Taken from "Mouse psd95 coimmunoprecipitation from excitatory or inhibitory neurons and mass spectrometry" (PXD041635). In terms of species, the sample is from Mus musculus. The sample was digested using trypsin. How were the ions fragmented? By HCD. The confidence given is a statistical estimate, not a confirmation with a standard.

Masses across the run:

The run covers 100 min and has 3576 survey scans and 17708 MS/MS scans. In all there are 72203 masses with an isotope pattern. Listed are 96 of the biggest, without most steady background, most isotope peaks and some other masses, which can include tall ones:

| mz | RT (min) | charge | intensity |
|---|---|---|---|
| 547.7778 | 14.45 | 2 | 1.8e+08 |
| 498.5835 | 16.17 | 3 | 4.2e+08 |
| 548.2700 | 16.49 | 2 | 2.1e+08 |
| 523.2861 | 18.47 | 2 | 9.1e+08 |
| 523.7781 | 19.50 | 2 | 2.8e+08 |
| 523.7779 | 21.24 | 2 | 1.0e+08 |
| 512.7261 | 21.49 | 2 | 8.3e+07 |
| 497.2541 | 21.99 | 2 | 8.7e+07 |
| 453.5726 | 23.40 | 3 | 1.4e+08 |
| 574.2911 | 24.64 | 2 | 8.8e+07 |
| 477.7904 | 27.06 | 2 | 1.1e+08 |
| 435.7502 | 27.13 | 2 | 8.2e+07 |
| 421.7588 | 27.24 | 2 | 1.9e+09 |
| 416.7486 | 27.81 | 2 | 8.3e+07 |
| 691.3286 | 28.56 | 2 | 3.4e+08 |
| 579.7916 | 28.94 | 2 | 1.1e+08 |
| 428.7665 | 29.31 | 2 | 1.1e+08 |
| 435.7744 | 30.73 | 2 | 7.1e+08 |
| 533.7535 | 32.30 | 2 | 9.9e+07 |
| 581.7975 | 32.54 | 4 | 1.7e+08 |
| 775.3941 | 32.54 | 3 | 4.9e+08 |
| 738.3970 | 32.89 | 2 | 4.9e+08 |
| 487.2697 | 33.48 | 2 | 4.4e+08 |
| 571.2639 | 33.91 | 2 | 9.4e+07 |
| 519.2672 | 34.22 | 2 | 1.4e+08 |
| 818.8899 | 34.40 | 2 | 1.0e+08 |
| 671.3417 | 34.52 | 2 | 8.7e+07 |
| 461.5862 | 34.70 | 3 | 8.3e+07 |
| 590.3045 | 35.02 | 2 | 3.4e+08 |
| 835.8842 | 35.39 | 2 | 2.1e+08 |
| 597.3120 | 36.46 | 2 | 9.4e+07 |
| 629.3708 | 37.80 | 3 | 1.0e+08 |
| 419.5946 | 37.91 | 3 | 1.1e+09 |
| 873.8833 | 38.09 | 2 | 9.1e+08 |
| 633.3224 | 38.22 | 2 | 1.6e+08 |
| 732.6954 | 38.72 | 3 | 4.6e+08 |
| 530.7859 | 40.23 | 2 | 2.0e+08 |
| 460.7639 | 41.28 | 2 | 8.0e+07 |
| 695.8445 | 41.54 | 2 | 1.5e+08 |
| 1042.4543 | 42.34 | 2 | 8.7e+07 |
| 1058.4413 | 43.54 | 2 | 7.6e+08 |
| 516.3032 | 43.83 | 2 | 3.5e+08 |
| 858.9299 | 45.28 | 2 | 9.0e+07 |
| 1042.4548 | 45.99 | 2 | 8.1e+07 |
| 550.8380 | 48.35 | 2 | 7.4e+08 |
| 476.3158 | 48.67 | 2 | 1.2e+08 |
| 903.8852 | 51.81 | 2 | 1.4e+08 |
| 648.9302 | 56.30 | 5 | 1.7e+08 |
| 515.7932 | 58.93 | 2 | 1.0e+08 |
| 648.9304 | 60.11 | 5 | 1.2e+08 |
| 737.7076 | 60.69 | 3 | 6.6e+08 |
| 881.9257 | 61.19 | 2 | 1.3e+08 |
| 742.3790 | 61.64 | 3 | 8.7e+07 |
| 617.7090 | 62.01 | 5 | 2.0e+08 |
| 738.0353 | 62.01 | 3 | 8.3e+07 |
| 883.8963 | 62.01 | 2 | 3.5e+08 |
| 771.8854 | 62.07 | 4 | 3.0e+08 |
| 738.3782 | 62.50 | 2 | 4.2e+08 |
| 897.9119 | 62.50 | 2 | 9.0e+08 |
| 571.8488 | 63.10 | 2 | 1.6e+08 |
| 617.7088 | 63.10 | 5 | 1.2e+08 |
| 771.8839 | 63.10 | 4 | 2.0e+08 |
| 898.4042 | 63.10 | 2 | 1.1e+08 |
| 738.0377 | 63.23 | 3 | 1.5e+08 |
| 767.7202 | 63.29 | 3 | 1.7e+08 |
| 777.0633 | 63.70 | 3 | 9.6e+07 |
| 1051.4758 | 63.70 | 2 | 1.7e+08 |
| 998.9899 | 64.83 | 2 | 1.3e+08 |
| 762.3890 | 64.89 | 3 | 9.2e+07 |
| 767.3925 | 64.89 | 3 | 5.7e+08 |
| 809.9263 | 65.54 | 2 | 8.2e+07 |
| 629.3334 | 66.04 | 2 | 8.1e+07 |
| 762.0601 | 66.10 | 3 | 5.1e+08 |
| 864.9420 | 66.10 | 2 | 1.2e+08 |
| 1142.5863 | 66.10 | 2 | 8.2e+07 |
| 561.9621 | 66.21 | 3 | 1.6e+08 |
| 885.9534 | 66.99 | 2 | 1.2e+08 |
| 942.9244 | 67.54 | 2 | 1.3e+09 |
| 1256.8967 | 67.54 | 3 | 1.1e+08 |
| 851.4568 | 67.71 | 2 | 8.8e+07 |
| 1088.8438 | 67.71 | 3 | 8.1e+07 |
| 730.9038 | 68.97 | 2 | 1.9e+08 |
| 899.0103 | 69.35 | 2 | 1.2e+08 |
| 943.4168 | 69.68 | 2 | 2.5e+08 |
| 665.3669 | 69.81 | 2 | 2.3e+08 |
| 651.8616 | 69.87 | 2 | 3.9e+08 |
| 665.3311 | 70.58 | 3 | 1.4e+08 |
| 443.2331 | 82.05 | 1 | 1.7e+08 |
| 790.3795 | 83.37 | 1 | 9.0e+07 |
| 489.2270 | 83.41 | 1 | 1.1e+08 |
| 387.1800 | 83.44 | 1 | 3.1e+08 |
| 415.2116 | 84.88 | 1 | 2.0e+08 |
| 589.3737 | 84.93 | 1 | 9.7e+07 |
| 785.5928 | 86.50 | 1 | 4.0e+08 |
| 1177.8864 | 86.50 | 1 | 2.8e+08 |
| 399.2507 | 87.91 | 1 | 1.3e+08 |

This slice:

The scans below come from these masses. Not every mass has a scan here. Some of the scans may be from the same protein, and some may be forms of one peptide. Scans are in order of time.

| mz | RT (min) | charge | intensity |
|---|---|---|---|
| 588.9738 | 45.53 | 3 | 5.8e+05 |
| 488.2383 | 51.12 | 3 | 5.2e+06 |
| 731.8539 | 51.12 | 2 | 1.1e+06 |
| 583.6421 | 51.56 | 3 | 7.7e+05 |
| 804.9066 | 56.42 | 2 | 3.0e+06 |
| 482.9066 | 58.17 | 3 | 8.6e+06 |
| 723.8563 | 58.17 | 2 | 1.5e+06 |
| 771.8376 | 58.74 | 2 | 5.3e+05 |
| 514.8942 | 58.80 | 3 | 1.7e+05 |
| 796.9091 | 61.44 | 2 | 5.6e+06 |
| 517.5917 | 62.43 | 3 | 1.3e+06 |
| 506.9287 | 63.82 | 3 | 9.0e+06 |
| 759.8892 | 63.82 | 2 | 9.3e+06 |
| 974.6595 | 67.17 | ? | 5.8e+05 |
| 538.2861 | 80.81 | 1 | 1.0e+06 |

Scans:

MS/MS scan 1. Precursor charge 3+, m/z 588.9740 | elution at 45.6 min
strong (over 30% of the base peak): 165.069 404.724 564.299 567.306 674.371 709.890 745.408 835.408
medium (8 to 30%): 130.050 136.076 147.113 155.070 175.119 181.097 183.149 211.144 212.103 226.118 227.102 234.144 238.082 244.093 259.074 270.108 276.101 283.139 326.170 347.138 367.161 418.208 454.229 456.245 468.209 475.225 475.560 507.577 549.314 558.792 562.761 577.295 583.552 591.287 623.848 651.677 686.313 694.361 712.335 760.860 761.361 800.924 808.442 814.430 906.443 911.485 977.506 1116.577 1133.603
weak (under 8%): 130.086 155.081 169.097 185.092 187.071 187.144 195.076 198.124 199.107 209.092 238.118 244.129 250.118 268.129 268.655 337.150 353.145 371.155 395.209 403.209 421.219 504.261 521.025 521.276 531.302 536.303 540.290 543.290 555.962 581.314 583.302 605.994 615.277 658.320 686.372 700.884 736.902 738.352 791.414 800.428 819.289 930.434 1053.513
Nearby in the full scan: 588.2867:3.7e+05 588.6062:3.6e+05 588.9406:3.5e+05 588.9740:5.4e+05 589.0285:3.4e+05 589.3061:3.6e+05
Rank 1: M[Oxidation]QAATLPLDNISYRR
Posterior probability: 99%
Protein: Inward rectifier potassium channel 4 (Kcnj4, P52189)
Identified fragments: 745.41 = y13++, 567.31 = y9++, 709.89 = y12++, 404.72 = y6++, 674.37 = y11++, 623.85 = y10++, 800.92 = y14-NH3++, 276.10 = b2+, 136.08 = immonium Y, 347.14 = b3+, 183.15 = int(LP-CO), 906.44 = y7-NH3+, 712.34 = b7-NH3+, 1116.58 = y9-NH3+, 175.12 = y1+, 226.12 = int(AAT-H2O), 808.44 = y6+, 259.07 = b2-NH3+, 558.79 = y9-NH3++, 456.25 = int(LDNI), 283.14 = b3-CH4SO+, 1133.60 = y9+, 212.10 = b2-CH4SO+, 211.14 = int(LP), 326.17 = int(PLD), 700.88 = y12-H2O++, 615.28 = b6-NH3+, 244.13 = int(AAT), 583.30 = precursor-NH3+++, 581.31 = y4+, 800.43 = y14-H2O++, 736.90 = y13-NH3++, 791.41 = y6-NH3+
Likely also present: GGEPPGDTFAPFHGYSK [z=3] - 147.11 = y1+, 234.14 = y2+, 244.09 = b3+, 454.23 = y4+, 591.29 = y5+, 738.35 = y6+, 835.41 = y7+, 1053.51 = y9+

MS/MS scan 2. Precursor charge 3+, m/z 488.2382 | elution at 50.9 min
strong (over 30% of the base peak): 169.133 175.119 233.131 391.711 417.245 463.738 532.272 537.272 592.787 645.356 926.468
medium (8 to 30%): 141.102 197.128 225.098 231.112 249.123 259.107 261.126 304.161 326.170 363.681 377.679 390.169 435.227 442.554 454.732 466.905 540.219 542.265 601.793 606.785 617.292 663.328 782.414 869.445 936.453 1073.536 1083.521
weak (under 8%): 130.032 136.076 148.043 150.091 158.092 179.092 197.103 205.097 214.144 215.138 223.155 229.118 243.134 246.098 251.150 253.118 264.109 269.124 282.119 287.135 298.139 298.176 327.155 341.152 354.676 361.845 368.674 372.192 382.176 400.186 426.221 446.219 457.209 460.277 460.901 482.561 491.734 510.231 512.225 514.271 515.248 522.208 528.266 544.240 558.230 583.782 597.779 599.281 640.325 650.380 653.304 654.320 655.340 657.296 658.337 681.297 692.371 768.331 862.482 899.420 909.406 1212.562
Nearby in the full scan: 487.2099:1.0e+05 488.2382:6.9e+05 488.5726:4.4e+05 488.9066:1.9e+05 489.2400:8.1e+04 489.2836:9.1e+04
Rank 1: M[Oxidation]LEFGSHLDLER
Posterior probability: 99%
Protein: Inward rectifier potassium channel 4 (Kcnj4, P52189)
Identified fragments: 645.36 = y5+, 532.27 = y4+, 233.13 = a2+, 417.25 = y3+, 391.71 = y6++, 592.79 = y10-H2O++, 537.27 = y9++, 175.12 = y1+, 463.74 = y8++, 926.47 = y8+, 782.41 = y6+, 435.23 = y7++, 261.13 = b2+, 601.79 = y10++, 466.91 = precursor-CH4SO+++, 869.45 = y7+, 197.13 = b2-CH4SO+, 617.29 = b6-CH4SO+, 390.17 = b3+, 1073.54 = y9+, 326.17 = b3-CH4SO+, 454.73 = y8-H2O++, 225.10 = int(SH), 304.16 = y2+, 243.13 = int(LE), 158.09 = y1-NH3+, 215.14 = int(LE-CO), 528.27 = y9-H2O++, 426.22 = y7-H2O++, 282.12 = int(GSH), 287.14 = y2-NH3+, 681.30 = b6+, 482.56 = precursor-NH3+++, 251.15 = int(HL), 658.34 = y11++, 197.10 = int(SH-CO), 515.25 = y4-NH3+, 205.10 = int(FG), 264.11 = int(GSH-H2O), 229.12 = int(LD), 223.16 = int(HL-CO)

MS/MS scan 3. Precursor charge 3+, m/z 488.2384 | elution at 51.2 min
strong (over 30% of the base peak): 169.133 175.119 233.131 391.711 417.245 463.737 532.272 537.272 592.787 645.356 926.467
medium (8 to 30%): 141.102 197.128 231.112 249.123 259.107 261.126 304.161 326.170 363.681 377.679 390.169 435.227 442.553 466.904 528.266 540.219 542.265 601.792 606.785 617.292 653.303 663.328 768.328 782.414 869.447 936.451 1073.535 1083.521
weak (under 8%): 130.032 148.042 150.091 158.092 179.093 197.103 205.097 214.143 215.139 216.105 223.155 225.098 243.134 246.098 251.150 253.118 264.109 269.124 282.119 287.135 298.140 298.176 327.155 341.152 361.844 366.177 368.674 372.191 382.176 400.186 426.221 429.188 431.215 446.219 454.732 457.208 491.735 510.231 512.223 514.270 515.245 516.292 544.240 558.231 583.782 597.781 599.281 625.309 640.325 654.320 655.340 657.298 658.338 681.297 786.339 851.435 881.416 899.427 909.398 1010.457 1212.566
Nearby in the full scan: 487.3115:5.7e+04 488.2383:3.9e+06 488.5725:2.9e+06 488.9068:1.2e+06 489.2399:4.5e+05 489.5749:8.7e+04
Same precursor as scan 2 and at about the same time. Shared peaks include that scan's y7+, y7++, y8+, y8++, y9+, y9++, y10++ and y11++.
Rank 1: M[Oxidation]LEFGSHLDLER
Posterior probability: 99%
Protein: Inward rectifier potassium channel 4 (Kcnj4, P52189)
Identified fragments: 645.36 = y5+, 532.27 = y4+, 233.13 = a2+, 417.25 = y3+, 592.79 = y10-H2O++, 175.12 = y1+, 537.27 = y9++, 391.71 = y6++, 463.74 = y8++, 926.47 = y8+, 782.41 = y6+, 466.90 = precursor-CH4SO+++, 261.13 = b2+, 601.79 = y10++, 869.45 = y7+, 435.23 = y7++, 617.29 = b6-CH4SO+, 1073.54 = y9+, 197.13 = b2-CH4SO+, 390.17 = b3+, 326.17 = b3-CH4SO+, 304.16 = y2+, 528.27 = y9-H2O++, 215.14 = int(LE-CO), 282.12 = int(GSH), 454.73 = y8-H2O++, 225.10 = int(SH), 681.30 = b6+, 243.13 = int(LE), 426.22 = y7-H2O++, 158.09 = y1-NH3+, 287.14 = y2-NH3+, 658.34 = y11++, 515.25 = y4-NH3+, 429.19 = int(FGSH), 223.16 = int(HL-CO), 251.15 = int(HL), 366.18 = int(HLD), 197.10 = int(SH-CO), 205.10 = int(FG), 851.44 = y7-H2O+, 264.11 = int(GSH-H2O)

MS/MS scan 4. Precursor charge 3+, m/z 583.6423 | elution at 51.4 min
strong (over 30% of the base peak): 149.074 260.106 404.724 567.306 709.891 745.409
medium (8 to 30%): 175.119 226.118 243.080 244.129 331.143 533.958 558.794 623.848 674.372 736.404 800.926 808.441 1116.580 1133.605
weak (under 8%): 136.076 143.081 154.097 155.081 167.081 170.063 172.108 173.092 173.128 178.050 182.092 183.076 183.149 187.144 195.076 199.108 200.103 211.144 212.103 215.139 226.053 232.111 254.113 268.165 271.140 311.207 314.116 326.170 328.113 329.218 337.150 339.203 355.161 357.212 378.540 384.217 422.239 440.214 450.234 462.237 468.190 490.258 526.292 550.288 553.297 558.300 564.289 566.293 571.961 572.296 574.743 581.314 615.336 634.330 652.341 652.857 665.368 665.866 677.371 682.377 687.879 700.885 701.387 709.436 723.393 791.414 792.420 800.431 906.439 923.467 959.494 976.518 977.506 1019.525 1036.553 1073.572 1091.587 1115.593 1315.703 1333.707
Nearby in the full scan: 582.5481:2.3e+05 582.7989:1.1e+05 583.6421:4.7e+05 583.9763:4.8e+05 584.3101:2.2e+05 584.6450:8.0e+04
Against scan 1, the neutral mass is about 16.00 Da lighter. The peaks in common include scan 1's y6+, y6++, y9+, y9++, y10++, y11++, y12++ and y13++. Moved by the same mass: that scan's b2+ to 260.11, b3+ to 331.14.
Rank 1: MQAATLPLDNISYRR
Posterior probability: 99%
Protein: Inward rectifier potassium channel 4 (Kcnj4, P52189)
Identified fragments: 745.41 = y13++, 567.31 = y9++, 709.89 = y12++, 404.72 = y6++, 260.11 = b2+, 674.37 = y11++, 800.93 = y14-NH3++, 1116.58 = y9-NH3+, 243.08 = b2-NH3+, 175.12 = y1+, 244.13 = int(AAT), 331.14 = b3+, 808.44 = y6+, 1133.61 = y9+, 623.85 = y10++, 226.12 = int(AAT-H2O), 558.79 = y9-NH3++, 736.40 = y13-H2O++, 326.17 = int(PLD), 136.08 = immonium Y, 187.14 = int(TL-CO), 564.29 = y4-NH3+, 200.10 = int(QA), 183.15 = int(LP-CO), 906.44 = y7-NH3+, 791.41 = y6-NH3+, 155.08 = int(AT-H2O), 581.31 = y4+, 314.12 = b3-NH3+, 1115.59 = y9-H2O+, 462.24 = y7++, 615.34 = y10-NH3++, 701.39 = y12-H2O++ M+1, 1019.53 = y8-NH3+, 800.43 = y14-H2O++, 232.11 = a2+, 357.21 = int(AATL), 172.11 = int(QA-CO), 211.14 = int(LP), 700.89 = y12-H2O++, 271.14 = int(QAA), 215.14 = int(TL), 143.08 = int(AA), 923.47 = y7+, 440.21 = int(PLDN), 665.87 = y11-H2O++ M+1, 665.37 = y11-H2O++, 558.30 = y9-H2O++, 553.30 = int(PLDNI), 1036.55 = y8+, 173.09 = int(AT), 677.37 = y5-NH3+

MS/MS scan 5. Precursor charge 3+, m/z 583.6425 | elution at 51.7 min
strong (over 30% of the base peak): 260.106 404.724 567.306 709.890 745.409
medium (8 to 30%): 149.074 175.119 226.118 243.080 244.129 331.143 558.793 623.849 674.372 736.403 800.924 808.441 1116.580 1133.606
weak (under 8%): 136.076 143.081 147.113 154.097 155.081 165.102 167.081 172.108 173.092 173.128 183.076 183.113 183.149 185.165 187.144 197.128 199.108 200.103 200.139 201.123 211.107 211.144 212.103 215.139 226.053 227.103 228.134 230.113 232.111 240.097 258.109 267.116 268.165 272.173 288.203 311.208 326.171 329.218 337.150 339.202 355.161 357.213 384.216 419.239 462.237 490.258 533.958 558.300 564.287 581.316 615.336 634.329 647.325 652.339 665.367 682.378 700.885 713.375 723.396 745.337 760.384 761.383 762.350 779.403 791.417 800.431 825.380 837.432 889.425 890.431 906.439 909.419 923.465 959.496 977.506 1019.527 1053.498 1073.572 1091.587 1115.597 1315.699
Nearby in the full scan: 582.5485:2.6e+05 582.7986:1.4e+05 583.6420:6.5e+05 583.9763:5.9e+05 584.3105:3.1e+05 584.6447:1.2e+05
Same precursor as scan 4 and at about the same time. Shared peaks include scan 4's y7+, y7++, y9+, y9++, y10++, y11++, y12++ and y13++.
Rank 1: MQAATLPLDNISYRR
Posterior probability: 99%
Protein: Inward rectifier potassium channel 4 (Kcnj4, P52189)
Identified fragments: 745.41 = y13++, 567.31 = y9++, 709.89 = y12++, 404.72 = y6++, 260.11 = b2+, 674.37 = y11++, 1116.58 = y9-NH3+, 800.92 = y14-NH3++, 623.85 = y10++, 808.44 = y6+, 243.08 = b2-NH3+, 175.12 = y1+, 244.13 = int(AAT), 331.14 = b3+, 1133.61 = y9+, 558.79 = y9-NH3++, 226.12 = int(AAT-H2O), 736.40 = y13-H2O++, 326.17 = int(PLD), 136.08 = immonium Y, 791.42 = y6-NH3+, 187.14 = int(TL-CO), 228.13 = int(NI), 173.13 = int(IS-CO), 700.89 = y12-H2O++, 155.08 = int(AT-H2O), 564.29 = y4-NH3+, 183.15 = int(LP-CO), 800.43 = y14-H2O++, 200.10 = int(QA), 906.44 = y7-NH3+, 615.34 = y10-NH3++, 1115.60 = y9-H2O+, 201.12 = int(IS), 215.14 = int(TL), 183.11 = int(IS-H2O), 143.08 = int(AA), 923.47 = y7+, 357.21 = int(AATL), 200.14 = int(NI-CO), 1019.53 = y8-NH3+, 462.24 = y7++, 173.09 = int(AT), 172.11 = int(QA-CO), 665.37 = y11-H2O++, 197.13 = int(TL-H2O), 211.14 = int(LP), 581.32 = y4+, 232.11 = a2+, 558.30 = y9-H2O++

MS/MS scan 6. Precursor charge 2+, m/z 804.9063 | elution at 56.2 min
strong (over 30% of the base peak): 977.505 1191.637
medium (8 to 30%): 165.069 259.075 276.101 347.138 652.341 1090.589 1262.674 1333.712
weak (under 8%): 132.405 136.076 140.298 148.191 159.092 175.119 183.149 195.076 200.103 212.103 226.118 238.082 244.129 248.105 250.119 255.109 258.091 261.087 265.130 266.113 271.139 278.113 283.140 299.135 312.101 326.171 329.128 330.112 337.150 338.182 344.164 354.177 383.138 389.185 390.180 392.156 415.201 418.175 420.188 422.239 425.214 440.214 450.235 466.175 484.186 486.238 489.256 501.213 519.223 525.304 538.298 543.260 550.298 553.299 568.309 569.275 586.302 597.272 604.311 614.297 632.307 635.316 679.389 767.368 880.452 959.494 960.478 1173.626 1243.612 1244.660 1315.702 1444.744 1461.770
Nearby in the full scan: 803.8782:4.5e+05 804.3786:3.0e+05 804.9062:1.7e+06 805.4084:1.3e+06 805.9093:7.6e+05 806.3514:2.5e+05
Compared with scan 1, the neutral mass is about 156.10 Da lighter. The peaks in common include scan 1's b2+, b3+ and y1+. Moved by the same mass, divided by the ion's charge: that scan's y4+ to 425.21 (y3+ here), y6+ to 652.34 (y5+ here), y9+ to 977.51 (y8+ here), y9++ to 489.26 (y8++ here).
Rank 1: M[Oxidation]QAATLPLDNISYR
Posterior probability: 99%
Protein: Inward rectifier potassium channel 4 (Kcnj4, P52189)
Identified fragments: 977.51 = y8+, 1191.64 = y10+, 1262.67 = y11+, 347.14 = b3+, 276.10 = b2+, 1333.71 = y12+, 1090.59 = y9+, 652.34 = y5+, 259.08 = b2-NH3+, 283.14 = b3-CH4SO+, 418.18 = b4+, 501.21 = b5-H2O+, 767.37 = y6+, 425.21 = y3+, 175.12 = y1+, 212.10 = b2-CH4SO+, 614.30 = b6-H2O+, 354.18 = b4-CH4SO+, 960.48 = y8-NH3+, 519.22 = b5+, 1244.66 = y11-H2O+, 880.45 = y7+, 136.08 = immonium Y, 1315.70 = y12-H2O+, 258.09 = b2-H2O+, 553.30 = int(PLDNI), 330.11 = b3-NH3+, 538.30 = y4+, 329.13 = b3-H2O+, 489.26 = y8++, 959.49 = y8-H2O+, 568.31 = b6-CH4SO+, 632.31 = b6+, 200.10 = int(QA), 338.18 = y2+, 226.12 = int(AAT-H2O), 1461.77 = y13+, 440.21 = int(PLDN), 1444.74 = y13-NH3+, 1173.63 = y10-H2O+, 244.13 = int(AAT), 635.32 = y5-NH3+, 326.17 = int(PLD), 248.11 = a2+, 390.18 = a4+, 604.31 = a6+, 271.14 = int(QAA)

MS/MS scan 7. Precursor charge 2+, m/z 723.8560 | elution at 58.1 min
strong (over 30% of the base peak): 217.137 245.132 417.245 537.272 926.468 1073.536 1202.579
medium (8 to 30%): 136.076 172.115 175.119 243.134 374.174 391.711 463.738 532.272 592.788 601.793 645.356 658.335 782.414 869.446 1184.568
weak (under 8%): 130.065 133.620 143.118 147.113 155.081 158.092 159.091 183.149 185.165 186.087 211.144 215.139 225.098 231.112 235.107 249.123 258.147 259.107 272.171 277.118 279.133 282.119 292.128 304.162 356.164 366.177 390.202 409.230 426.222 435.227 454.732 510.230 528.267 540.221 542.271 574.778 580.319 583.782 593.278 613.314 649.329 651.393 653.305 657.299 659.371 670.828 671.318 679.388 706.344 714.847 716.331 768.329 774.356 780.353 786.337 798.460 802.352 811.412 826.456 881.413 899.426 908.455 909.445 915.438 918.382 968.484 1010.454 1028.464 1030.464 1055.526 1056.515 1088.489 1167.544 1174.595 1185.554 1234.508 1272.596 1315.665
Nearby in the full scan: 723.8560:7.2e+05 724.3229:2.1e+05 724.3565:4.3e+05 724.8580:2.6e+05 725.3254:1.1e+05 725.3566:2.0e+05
Relative to scan 2, the neutral mass is about 16.00 Da lighter. The peaks in common include that scan's y7+, y7++, y8+, y8++, y9+, y9++, y10++ and y11++. Moved by the same mass: scan 2's b2+ to 245.13, b3+ to 374.17.
Rank 1: MLEFGSHLDLER
Posterior probability: 99%
Protein: Inward rectifier potassium channel 4 (Kcnj4, P52189)
Identified fragments: 217.14 = a2+, 926.47 = y8+, 1073.54 = y9+, 1202.58 = y10+, 245.13 = b2+, 537.27 = y9++, 417.25 = y3+, 592.79 = y10-H2O++, 374.17 = b3+, 782.41 = y6+, 645.36 = y5+, 175.12 = y1+, 532.27 = y4+, 869.45 = y7+, 601.79 = y10++, 658.34 = y11++, 1184.57 = y10-H2O+, 243.13 = int(LE), 391.71 = y6++, 463.74 = y8++, 1315.67 = y11+, 435.23 = y7++, 593.28 = y10-NH3++, 249.12 = int(EF-CO), 304.16 = y2+, 1030.46 = b9+, 528.27 = y9-H2O++, 1185.55 = y10-NH3+, 215.14 = int(LE-CO), 908.46 = y8-H2O+, 1055.53 = y9-H2O+, 802.35 = b7+, 259.11 = int(EF-H2O), 158.09 = y1-NH3+, 1056.52 = y9-NH3+, 714.85 = precursor-H2O++, 909.45 = y8-NH3+, 1272.60 = b11+, 282.12 = int(GSH), 225.10 = int(SH), 366.18 = int(HLD), 292.13 = int(FGS), 915.44 = b8+, 277.12 = int(EF), 426.22 = y7-H2O++, 454.73 = y8-H2O++, 774.36 = a7+, 649.33 = y11-H2O++, 356.16 = b3-H2O+, 390.20 = int(LEF)

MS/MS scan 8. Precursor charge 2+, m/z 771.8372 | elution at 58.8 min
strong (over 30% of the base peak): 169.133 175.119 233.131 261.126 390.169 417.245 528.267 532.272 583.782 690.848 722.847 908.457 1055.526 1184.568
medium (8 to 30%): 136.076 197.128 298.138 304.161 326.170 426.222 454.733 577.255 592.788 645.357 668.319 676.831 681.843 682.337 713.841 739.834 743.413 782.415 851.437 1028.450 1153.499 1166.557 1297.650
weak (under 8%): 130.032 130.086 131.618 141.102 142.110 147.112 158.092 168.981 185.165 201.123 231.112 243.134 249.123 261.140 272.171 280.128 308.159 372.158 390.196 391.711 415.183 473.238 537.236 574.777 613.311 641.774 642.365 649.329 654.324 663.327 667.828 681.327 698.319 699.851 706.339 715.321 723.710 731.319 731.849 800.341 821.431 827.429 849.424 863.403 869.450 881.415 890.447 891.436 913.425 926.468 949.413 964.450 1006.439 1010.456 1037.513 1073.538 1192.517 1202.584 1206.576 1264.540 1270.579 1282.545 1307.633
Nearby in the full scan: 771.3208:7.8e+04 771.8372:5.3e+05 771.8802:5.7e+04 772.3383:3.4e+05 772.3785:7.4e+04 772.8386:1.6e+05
Compared with scan 3, this peptide measures about 79.97 Da heavier. The peaks in common include that scan's b3+, y1+, y2+, y3+, y4+, y5+, y6+ and y6++. Moved by the same mass, divided by the ion's charge: scan 3's y7+ to 949.41, y8+ to 1006.44, y9+ to 1153.50, y9++ to 577.26, y10++ to 641.77.
Rank 1: M[Oxidation]LEFGS[Phospho]HLDLER
Posterior probability: 99%
Protein: Inward rectifier potassium channel 4 (Kcnj4, P52189)
Identified fragments: 1055.53 = y9-H3PO4+, 908.46 = y8-H3PO4+, 233.13 = a2+, 722.85 = precursor-H3PO4++, 261.13 = b2+, 1184.57 = y10-H3PO4+, 390.17 = b3+, 417.25 = y3+, 528.27 = y9-H3PO4++, 175.12 = y1+, 532.27 = y4+, 592.79 = y10-H3PO4++, 645.36 = y5+, 326.17 = b3-CH4SO+, 197.13 = b2-CH4SO+, 782.42 = y6+, 851.44 = y7-H3PO4+, 454.73 = y8-H3PO4++, 426.22 = y7-H3PO4++, 1153.50 = y9+, 304.16 = y2+, 739.83 = precursor-CH4SO++, 577.26 = y9++, 1297.65 = y11-H3PO4+, 1028.45 = b9-H3PO4+, 649.33 = y11-H3PO4++, 1264.54 = y10-H2O+, 473.24 = b4-CH4SO+, 800.34 = b7-H3PO4+, 372.16 = b3-H2O+, 243.13 = int(LE), 1006.44 = y8+, 913.43 = b8-H3PO4+, 1270.58 = b11-H3PO4+, 158.09 = y1-NH3+, 641.77 = y10++, 537.24 = b4+, 698.32 = y11++, 949.41 = y7+, 1282.55 = y10+, 391.71 = y6++

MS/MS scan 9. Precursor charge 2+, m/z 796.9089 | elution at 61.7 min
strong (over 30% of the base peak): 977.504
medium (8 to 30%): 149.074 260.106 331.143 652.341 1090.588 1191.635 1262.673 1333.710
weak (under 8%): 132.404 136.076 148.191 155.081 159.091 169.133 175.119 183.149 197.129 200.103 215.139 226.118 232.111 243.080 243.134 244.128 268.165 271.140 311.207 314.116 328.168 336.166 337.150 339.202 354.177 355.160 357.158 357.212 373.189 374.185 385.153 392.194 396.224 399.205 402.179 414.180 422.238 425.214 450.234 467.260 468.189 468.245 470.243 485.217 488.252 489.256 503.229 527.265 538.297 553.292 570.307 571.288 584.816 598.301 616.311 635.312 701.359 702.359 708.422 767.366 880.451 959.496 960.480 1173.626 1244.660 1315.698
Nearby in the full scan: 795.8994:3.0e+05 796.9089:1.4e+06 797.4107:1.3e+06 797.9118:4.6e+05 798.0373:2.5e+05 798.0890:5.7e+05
Compared with scan 6, this peptide measures about 15.99 Da lighter. Shared peaks include that scan's y6+, y7+, y8+, y8++, y9+, y10+, y11+ and y12+. Moved by the same mass: scan 6's b2+ to 260.11, b3+ to 331.14, b4+ to 402.18, b5+ to 503.23, b6+ to 616.31.
Rank 1: MQAATLPLDNISYR
Posterior probability: 99%
Protein: Inward rectifier potassium channel 4 (Kcnj4, P52189)
Identified fragments: 977.50 = y8+, 1333.71 = y12+, 260.11 = b2+, 1191.64 = y10+, 652.34 = y5+, 1090.59 = y9+, 331.14 = b3+, 1262.67 = y11+, 243.08 = b2-NH3+, 175.12 = y1+, 767.37 = y6+, 226.12 = int(AAT-H2O), 485.22 = b5-H2O+, 598.30 = b6-H2O+, 200.10 = int(QA), 244.13 = int(AAT), 960.48 = y8-NH3+, 271.14 = int(QAA), 425.21 = y3+, 489.26 = y8++, 880.45 = y7+, 402.18 = b4+, 136.08 = immonium Y, 1315.70 = y12-H2O+, 215.14 = int(TL), 1244.66 = y11-H2O+, 385.15 = b4-NH3+, 503.23 = b5+, 357.21 = int(AATL), 959.50 = y8-H2O+, 314.12 = b3-NH3+, 374.19 = a4+, 197.13 = int(TL-H2O), 538.30 = y4+, 232.11 = a2+, 635.31 = y5-NH3+, 1173.63 = y10-H2O+, 616.31 = b6+

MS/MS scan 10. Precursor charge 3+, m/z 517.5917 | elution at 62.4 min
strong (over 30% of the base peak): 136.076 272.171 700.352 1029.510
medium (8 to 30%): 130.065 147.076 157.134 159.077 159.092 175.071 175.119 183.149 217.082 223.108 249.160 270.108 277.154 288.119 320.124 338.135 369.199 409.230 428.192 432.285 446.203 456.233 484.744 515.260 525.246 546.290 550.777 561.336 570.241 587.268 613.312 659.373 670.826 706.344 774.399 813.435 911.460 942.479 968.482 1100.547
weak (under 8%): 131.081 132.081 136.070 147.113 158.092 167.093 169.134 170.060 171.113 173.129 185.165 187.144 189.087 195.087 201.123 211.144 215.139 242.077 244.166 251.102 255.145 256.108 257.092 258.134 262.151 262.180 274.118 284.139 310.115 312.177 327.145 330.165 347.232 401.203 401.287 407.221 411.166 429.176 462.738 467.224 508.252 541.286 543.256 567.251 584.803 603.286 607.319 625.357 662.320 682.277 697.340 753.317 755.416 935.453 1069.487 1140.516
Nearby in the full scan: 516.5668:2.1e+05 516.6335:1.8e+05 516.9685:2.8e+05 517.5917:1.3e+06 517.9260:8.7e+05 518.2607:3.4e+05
Rank 1: SSYLASEILW[Dioxidation]GHR
Posterior probability: 90%
Protein: Inward rectifier potassium channel 4 (Kcnj4, P52189)
Identified fragments: 136.08 = immonium Y, 700.35 = y5+, 1029.51 = y8+, 249.16 = int(YL-CO), 175.12 = y1+, 813.44 = y6+, 159.09 = immonium W, 1100.55 = y9+, 587.27 = y4+, 147.08 = a2+, 369.20 = y3+, 175.07 = b2+, 320.12 = b3-H2O+, 942.48 = y7+, 550.78 = y9++, 223.11 = int(SY-CO), 277.15 = int(YL), 570.24 = y4-NH3+, 515.26 = y8++, 217.08 = int(SE), 288.12 = int(ASE), 270.11 = int(ASE-H2O), 159.08 = int(AS), 338.14 = b3+, 462.74 = y7-H2O++, 195.09 = int(GH), 607.32 = y10++, 158.09 = y1-NH3+, 401.20 = int(LASE), 131.08 = int(AS-CO), 312.18 = y2+, 189.09 = int(SE-CO), 251.10 = int(SY), 167.09 = int(GH-CO), 330.17 = int(SEI), 407.22 = y6++

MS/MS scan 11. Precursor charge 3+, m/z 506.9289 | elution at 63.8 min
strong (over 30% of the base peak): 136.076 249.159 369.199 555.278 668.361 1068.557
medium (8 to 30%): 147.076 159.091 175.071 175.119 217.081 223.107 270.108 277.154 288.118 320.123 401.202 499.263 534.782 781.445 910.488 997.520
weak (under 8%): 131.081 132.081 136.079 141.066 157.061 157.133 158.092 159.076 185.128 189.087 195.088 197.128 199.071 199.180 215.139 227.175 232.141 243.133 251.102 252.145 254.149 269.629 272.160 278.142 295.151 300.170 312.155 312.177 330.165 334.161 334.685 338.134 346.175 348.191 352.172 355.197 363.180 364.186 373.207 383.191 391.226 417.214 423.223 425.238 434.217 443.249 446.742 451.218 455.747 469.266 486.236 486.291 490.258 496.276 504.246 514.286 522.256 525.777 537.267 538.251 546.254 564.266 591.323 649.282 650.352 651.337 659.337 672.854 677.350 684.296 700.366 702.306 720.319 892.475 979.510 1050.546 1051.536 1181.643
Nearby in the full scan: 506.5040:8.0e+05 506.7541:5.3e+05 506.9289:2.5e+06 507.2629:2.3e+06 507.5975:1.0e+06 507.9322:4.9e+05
Compared with scan 10, the neutral mass is about 31.99 Da lighter. The peaks in common include scan 10's b2+, b3+, y1+, y2+ and y3+. Shifted by that mass, divided by the ion's charge: that scan's y4+ to 555.28, y5+ to 668.36, y6+ to 781.45, y6++ to 391.23, y7+ to 910.49.
Rank 1: SSYLASEILWGHR
Posterior probability: 99%
Protein: Inward rectifier potassium channel 4 (Kcnj4, P52189)
Identified fragments: 136.08 = immonium Y, 555.28 = y4+, 668.36 = y5+, 369.20 = y3+, 1068.56 = y9+, 249.16 = int(YL-CO), 997.52 = y8+, 781.45 = y6+, 147.08 = a2+, 320.12 = b3-H2O+, 175.12 = y1+, 175.07 = b2+, 277.15 = int(YL), 910.49 = y7+, 270.11 = int(ASE-H2O), 223.11 = int(SY-CO), 534.78 = y9++, 401.20 = int(LASE), 288.12 = int(ASE), 159.09 = immonium W, 217.08 = int(SE), 499.26 = y8++, 330.17 = int(SEI), 338.13 = b3+, 157.13 = int(LA-CO), 185.13 = int(LA), 312.18 = y2+, 251.10 = int(SY), 591.32 = y10++, 269.63 = y4-NH3++, 159.08 = int(AS), 538.25 = y4-NH3+, 391.23 = y6++, 352.17 = y3-NH3+, 141.07 = int(AS-H2O), 189.09 = int(SE-CO), 348.19 = int(YLA), 199.07 = int(SE-H2O), 1181.64 = y10+, 364.19 = int(SYL), 243.13 = int(EI), 278.14 = y4++, 215.14 = int(EI-CO), 651.34 = y5-NH3+, 446.74 = y7-H2O++, 272.16 = int(LAS), 443.25 = int(SEIL), 334.69 = y5++, 525.78 = y9-H2O++, 295.15 = y2-NH3+, 720.32 = b7-H2O+, 979.51 = y8-H2O+, 455.75 = y7++, 199.18 = int(IL-CO), 158.09 = y1-NH3+, 157.06 = b2-H2O+, 1050.55 = y9-H2O+, 227.18 = int(IL), 195.09 = int(GH), 254.15 = int(LAS-H2O), 131.08 = int(AS-CO), 451.22 = b4+, 490.26 = y8-H2O++, 1051.54 = y9-NH3+, 346.18 = int(SYL-H2O), 312.16 = int(SEI-H2O), 892.48 = y7-H2O+, 672.85 = y11++, 537.27 = y4-H2O+, 522.26 = b5+, 504.25 = b5-H2O+, 423.22 = a4+, 300.17 = int(LW)

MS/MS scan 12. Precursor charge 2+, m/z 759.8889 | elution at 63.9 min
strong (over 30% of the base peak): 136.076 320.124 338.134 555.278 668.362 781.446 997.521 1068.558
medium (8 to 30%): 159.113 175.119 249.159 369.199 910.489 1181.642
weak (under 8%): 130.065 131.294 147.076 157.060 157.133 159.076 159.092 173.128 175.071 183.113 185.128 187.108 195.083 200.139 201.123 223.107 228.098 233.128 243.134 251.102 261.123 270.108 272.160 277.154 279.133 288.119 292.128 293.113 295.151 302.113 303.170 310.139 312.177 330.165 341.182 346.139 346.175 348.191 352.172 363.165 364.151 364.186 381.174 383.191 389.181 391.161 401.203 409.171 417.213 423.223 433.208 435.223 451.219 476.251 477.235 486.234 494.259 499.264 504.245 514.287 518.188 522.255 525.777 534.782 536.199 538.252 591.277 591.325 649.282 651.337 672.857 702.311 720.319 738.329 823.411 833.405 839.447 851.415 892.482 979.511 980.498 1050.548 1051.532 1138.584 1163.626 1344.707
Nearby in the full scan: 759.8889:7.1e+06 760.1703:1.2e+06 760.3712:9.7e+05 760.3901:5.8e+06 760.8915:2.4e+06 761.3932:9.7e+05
The same neutral mass as scan 11, at another charge and at about the same time. Recurring here: that scan's y7+, y8+, y8++, y9+, y9++, y10+, y10++ and y11++.
Rank 1: SSYLASEILWGHR
Posterior probability: 99%
Protein: Inward rectifier potassium channel 4 (Kcnj4, P52189)
Identified fragments: 1068.56 = y9+, 997.52 = y8+, 136.08 = immonium Y, 320.12 = b3-H2O+, 781.45 = y6+, 338.13 = b3+, 668.36 = y5+, 555.28 = y4+, 1181.64 = y10+, 369.20 = y3+, 910.49 = y7+, 175.12 = y1+, 249.16 = int(YL-CO), 159.09 = immonium W, 277.15 = int(YL), 451.22 = b4+, 1050.55 = y9-H2O+, 312.18 = y2+, 504.25 = b5-H2O+, 423.22 = a4+, 1344.71 = y11+, 720.32 = b7-H2O+, 522.26 = b5+, 979.51 = y8-H2O+, 433.21 = b4-H2O+, 1051.53 = y9-NH3+, 352.17 = y3-NH3+, 591.33 = y10++, 175.07 = b2+, 251.10 = int(SY), 534.78 = y9++, 980.50 = y8-NH3+, 538.25 = y4-NH3+, 494.26 = a5+, 364.19 = int(SYL), 348.19 = int(YLA), 346.18 = int(SYL-H2O), 401.20 = int(LASE), 738.33 = b7+, 223.11 = int(SY-CO), 499.26 = y8++, 147.08 = a2+, 185.13 = int(LA), 672.86 = y11++, 330.17 = int(SEI), 651.34 = y5-NH3+, 435.22 = int(SYLA), 892.48 = y7-H2O+, 310.14 = a3+, 157.06 = b2-H2O+, 851.42 = b8+, 295.15 = y2-NH3+, 272.16 = int(LAS), 270.11 = int(ASE-H2O), 1163.63 = y10-H2O+, 833.41 = b8-H2O+, 157.13 = int(LA-CO), 591.28 = b6-H2O+, 525.78 = y9-H2O++, 159.08 = int(AS), 288.12 = int(ASE), 243.13 = int(EI)

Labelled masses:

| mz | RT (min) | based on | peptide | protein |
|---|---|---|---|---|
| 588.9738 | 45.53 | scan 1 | M[Oxidation]QAATLPLDNISYRR | Kcnj4 |
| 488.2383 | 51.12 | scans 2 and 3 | M[Oxidation]LEFGSHLDLER | Kcnj4 |
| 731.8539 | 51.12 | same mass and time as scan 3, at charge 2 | M[Oxidation]LEFGSHLDLER | Kcnj4 |
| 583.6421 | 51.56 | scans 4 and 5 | MQAATLPLDNISYRR | Kcnj4 |
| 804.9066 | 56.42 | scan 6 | M[Oxidation]QAATLPLDNISYR | Kcnj4 |
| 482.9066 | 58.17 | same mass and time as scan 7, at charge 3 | MLEFGSHLDLER | Kcnj4 |
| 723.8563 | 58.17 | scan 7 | MLEFGSHLDLER | Kcnj4 |
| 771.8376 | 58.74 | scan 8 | M[Oxidation]LEFGS[Phospho]HLDLER | Kcnj4 |
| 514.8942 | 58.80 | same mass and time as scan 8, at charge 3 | M[Oxidation]LEFGS[Phospho]HLDLER | Kcnj4 |
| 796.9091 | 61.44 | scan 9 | MQAATLPLDNISYR | Kcnj4 |
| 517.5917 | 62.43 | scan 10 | SSYLASEILW[Dioxidation]GHR | Kcnj4 |
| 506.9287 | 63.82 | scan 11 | SSYLASEILWGHR | Kcnj4 |
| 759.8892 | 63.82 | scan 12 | SSYLASEILWGHR | Kcnj4 |
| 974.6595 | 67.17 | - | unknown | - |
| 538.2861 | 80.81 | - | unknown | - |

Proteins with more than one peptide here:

- Scans 1, 2, 3, 4, 5, 6, 7, 8, 9, 10, 11 and 12: 4 peptides of Inward rectifier potassium channel 4 (Kcnj4, P52189). These scans cover residues 304-316 and 415-441 of its 445 residues.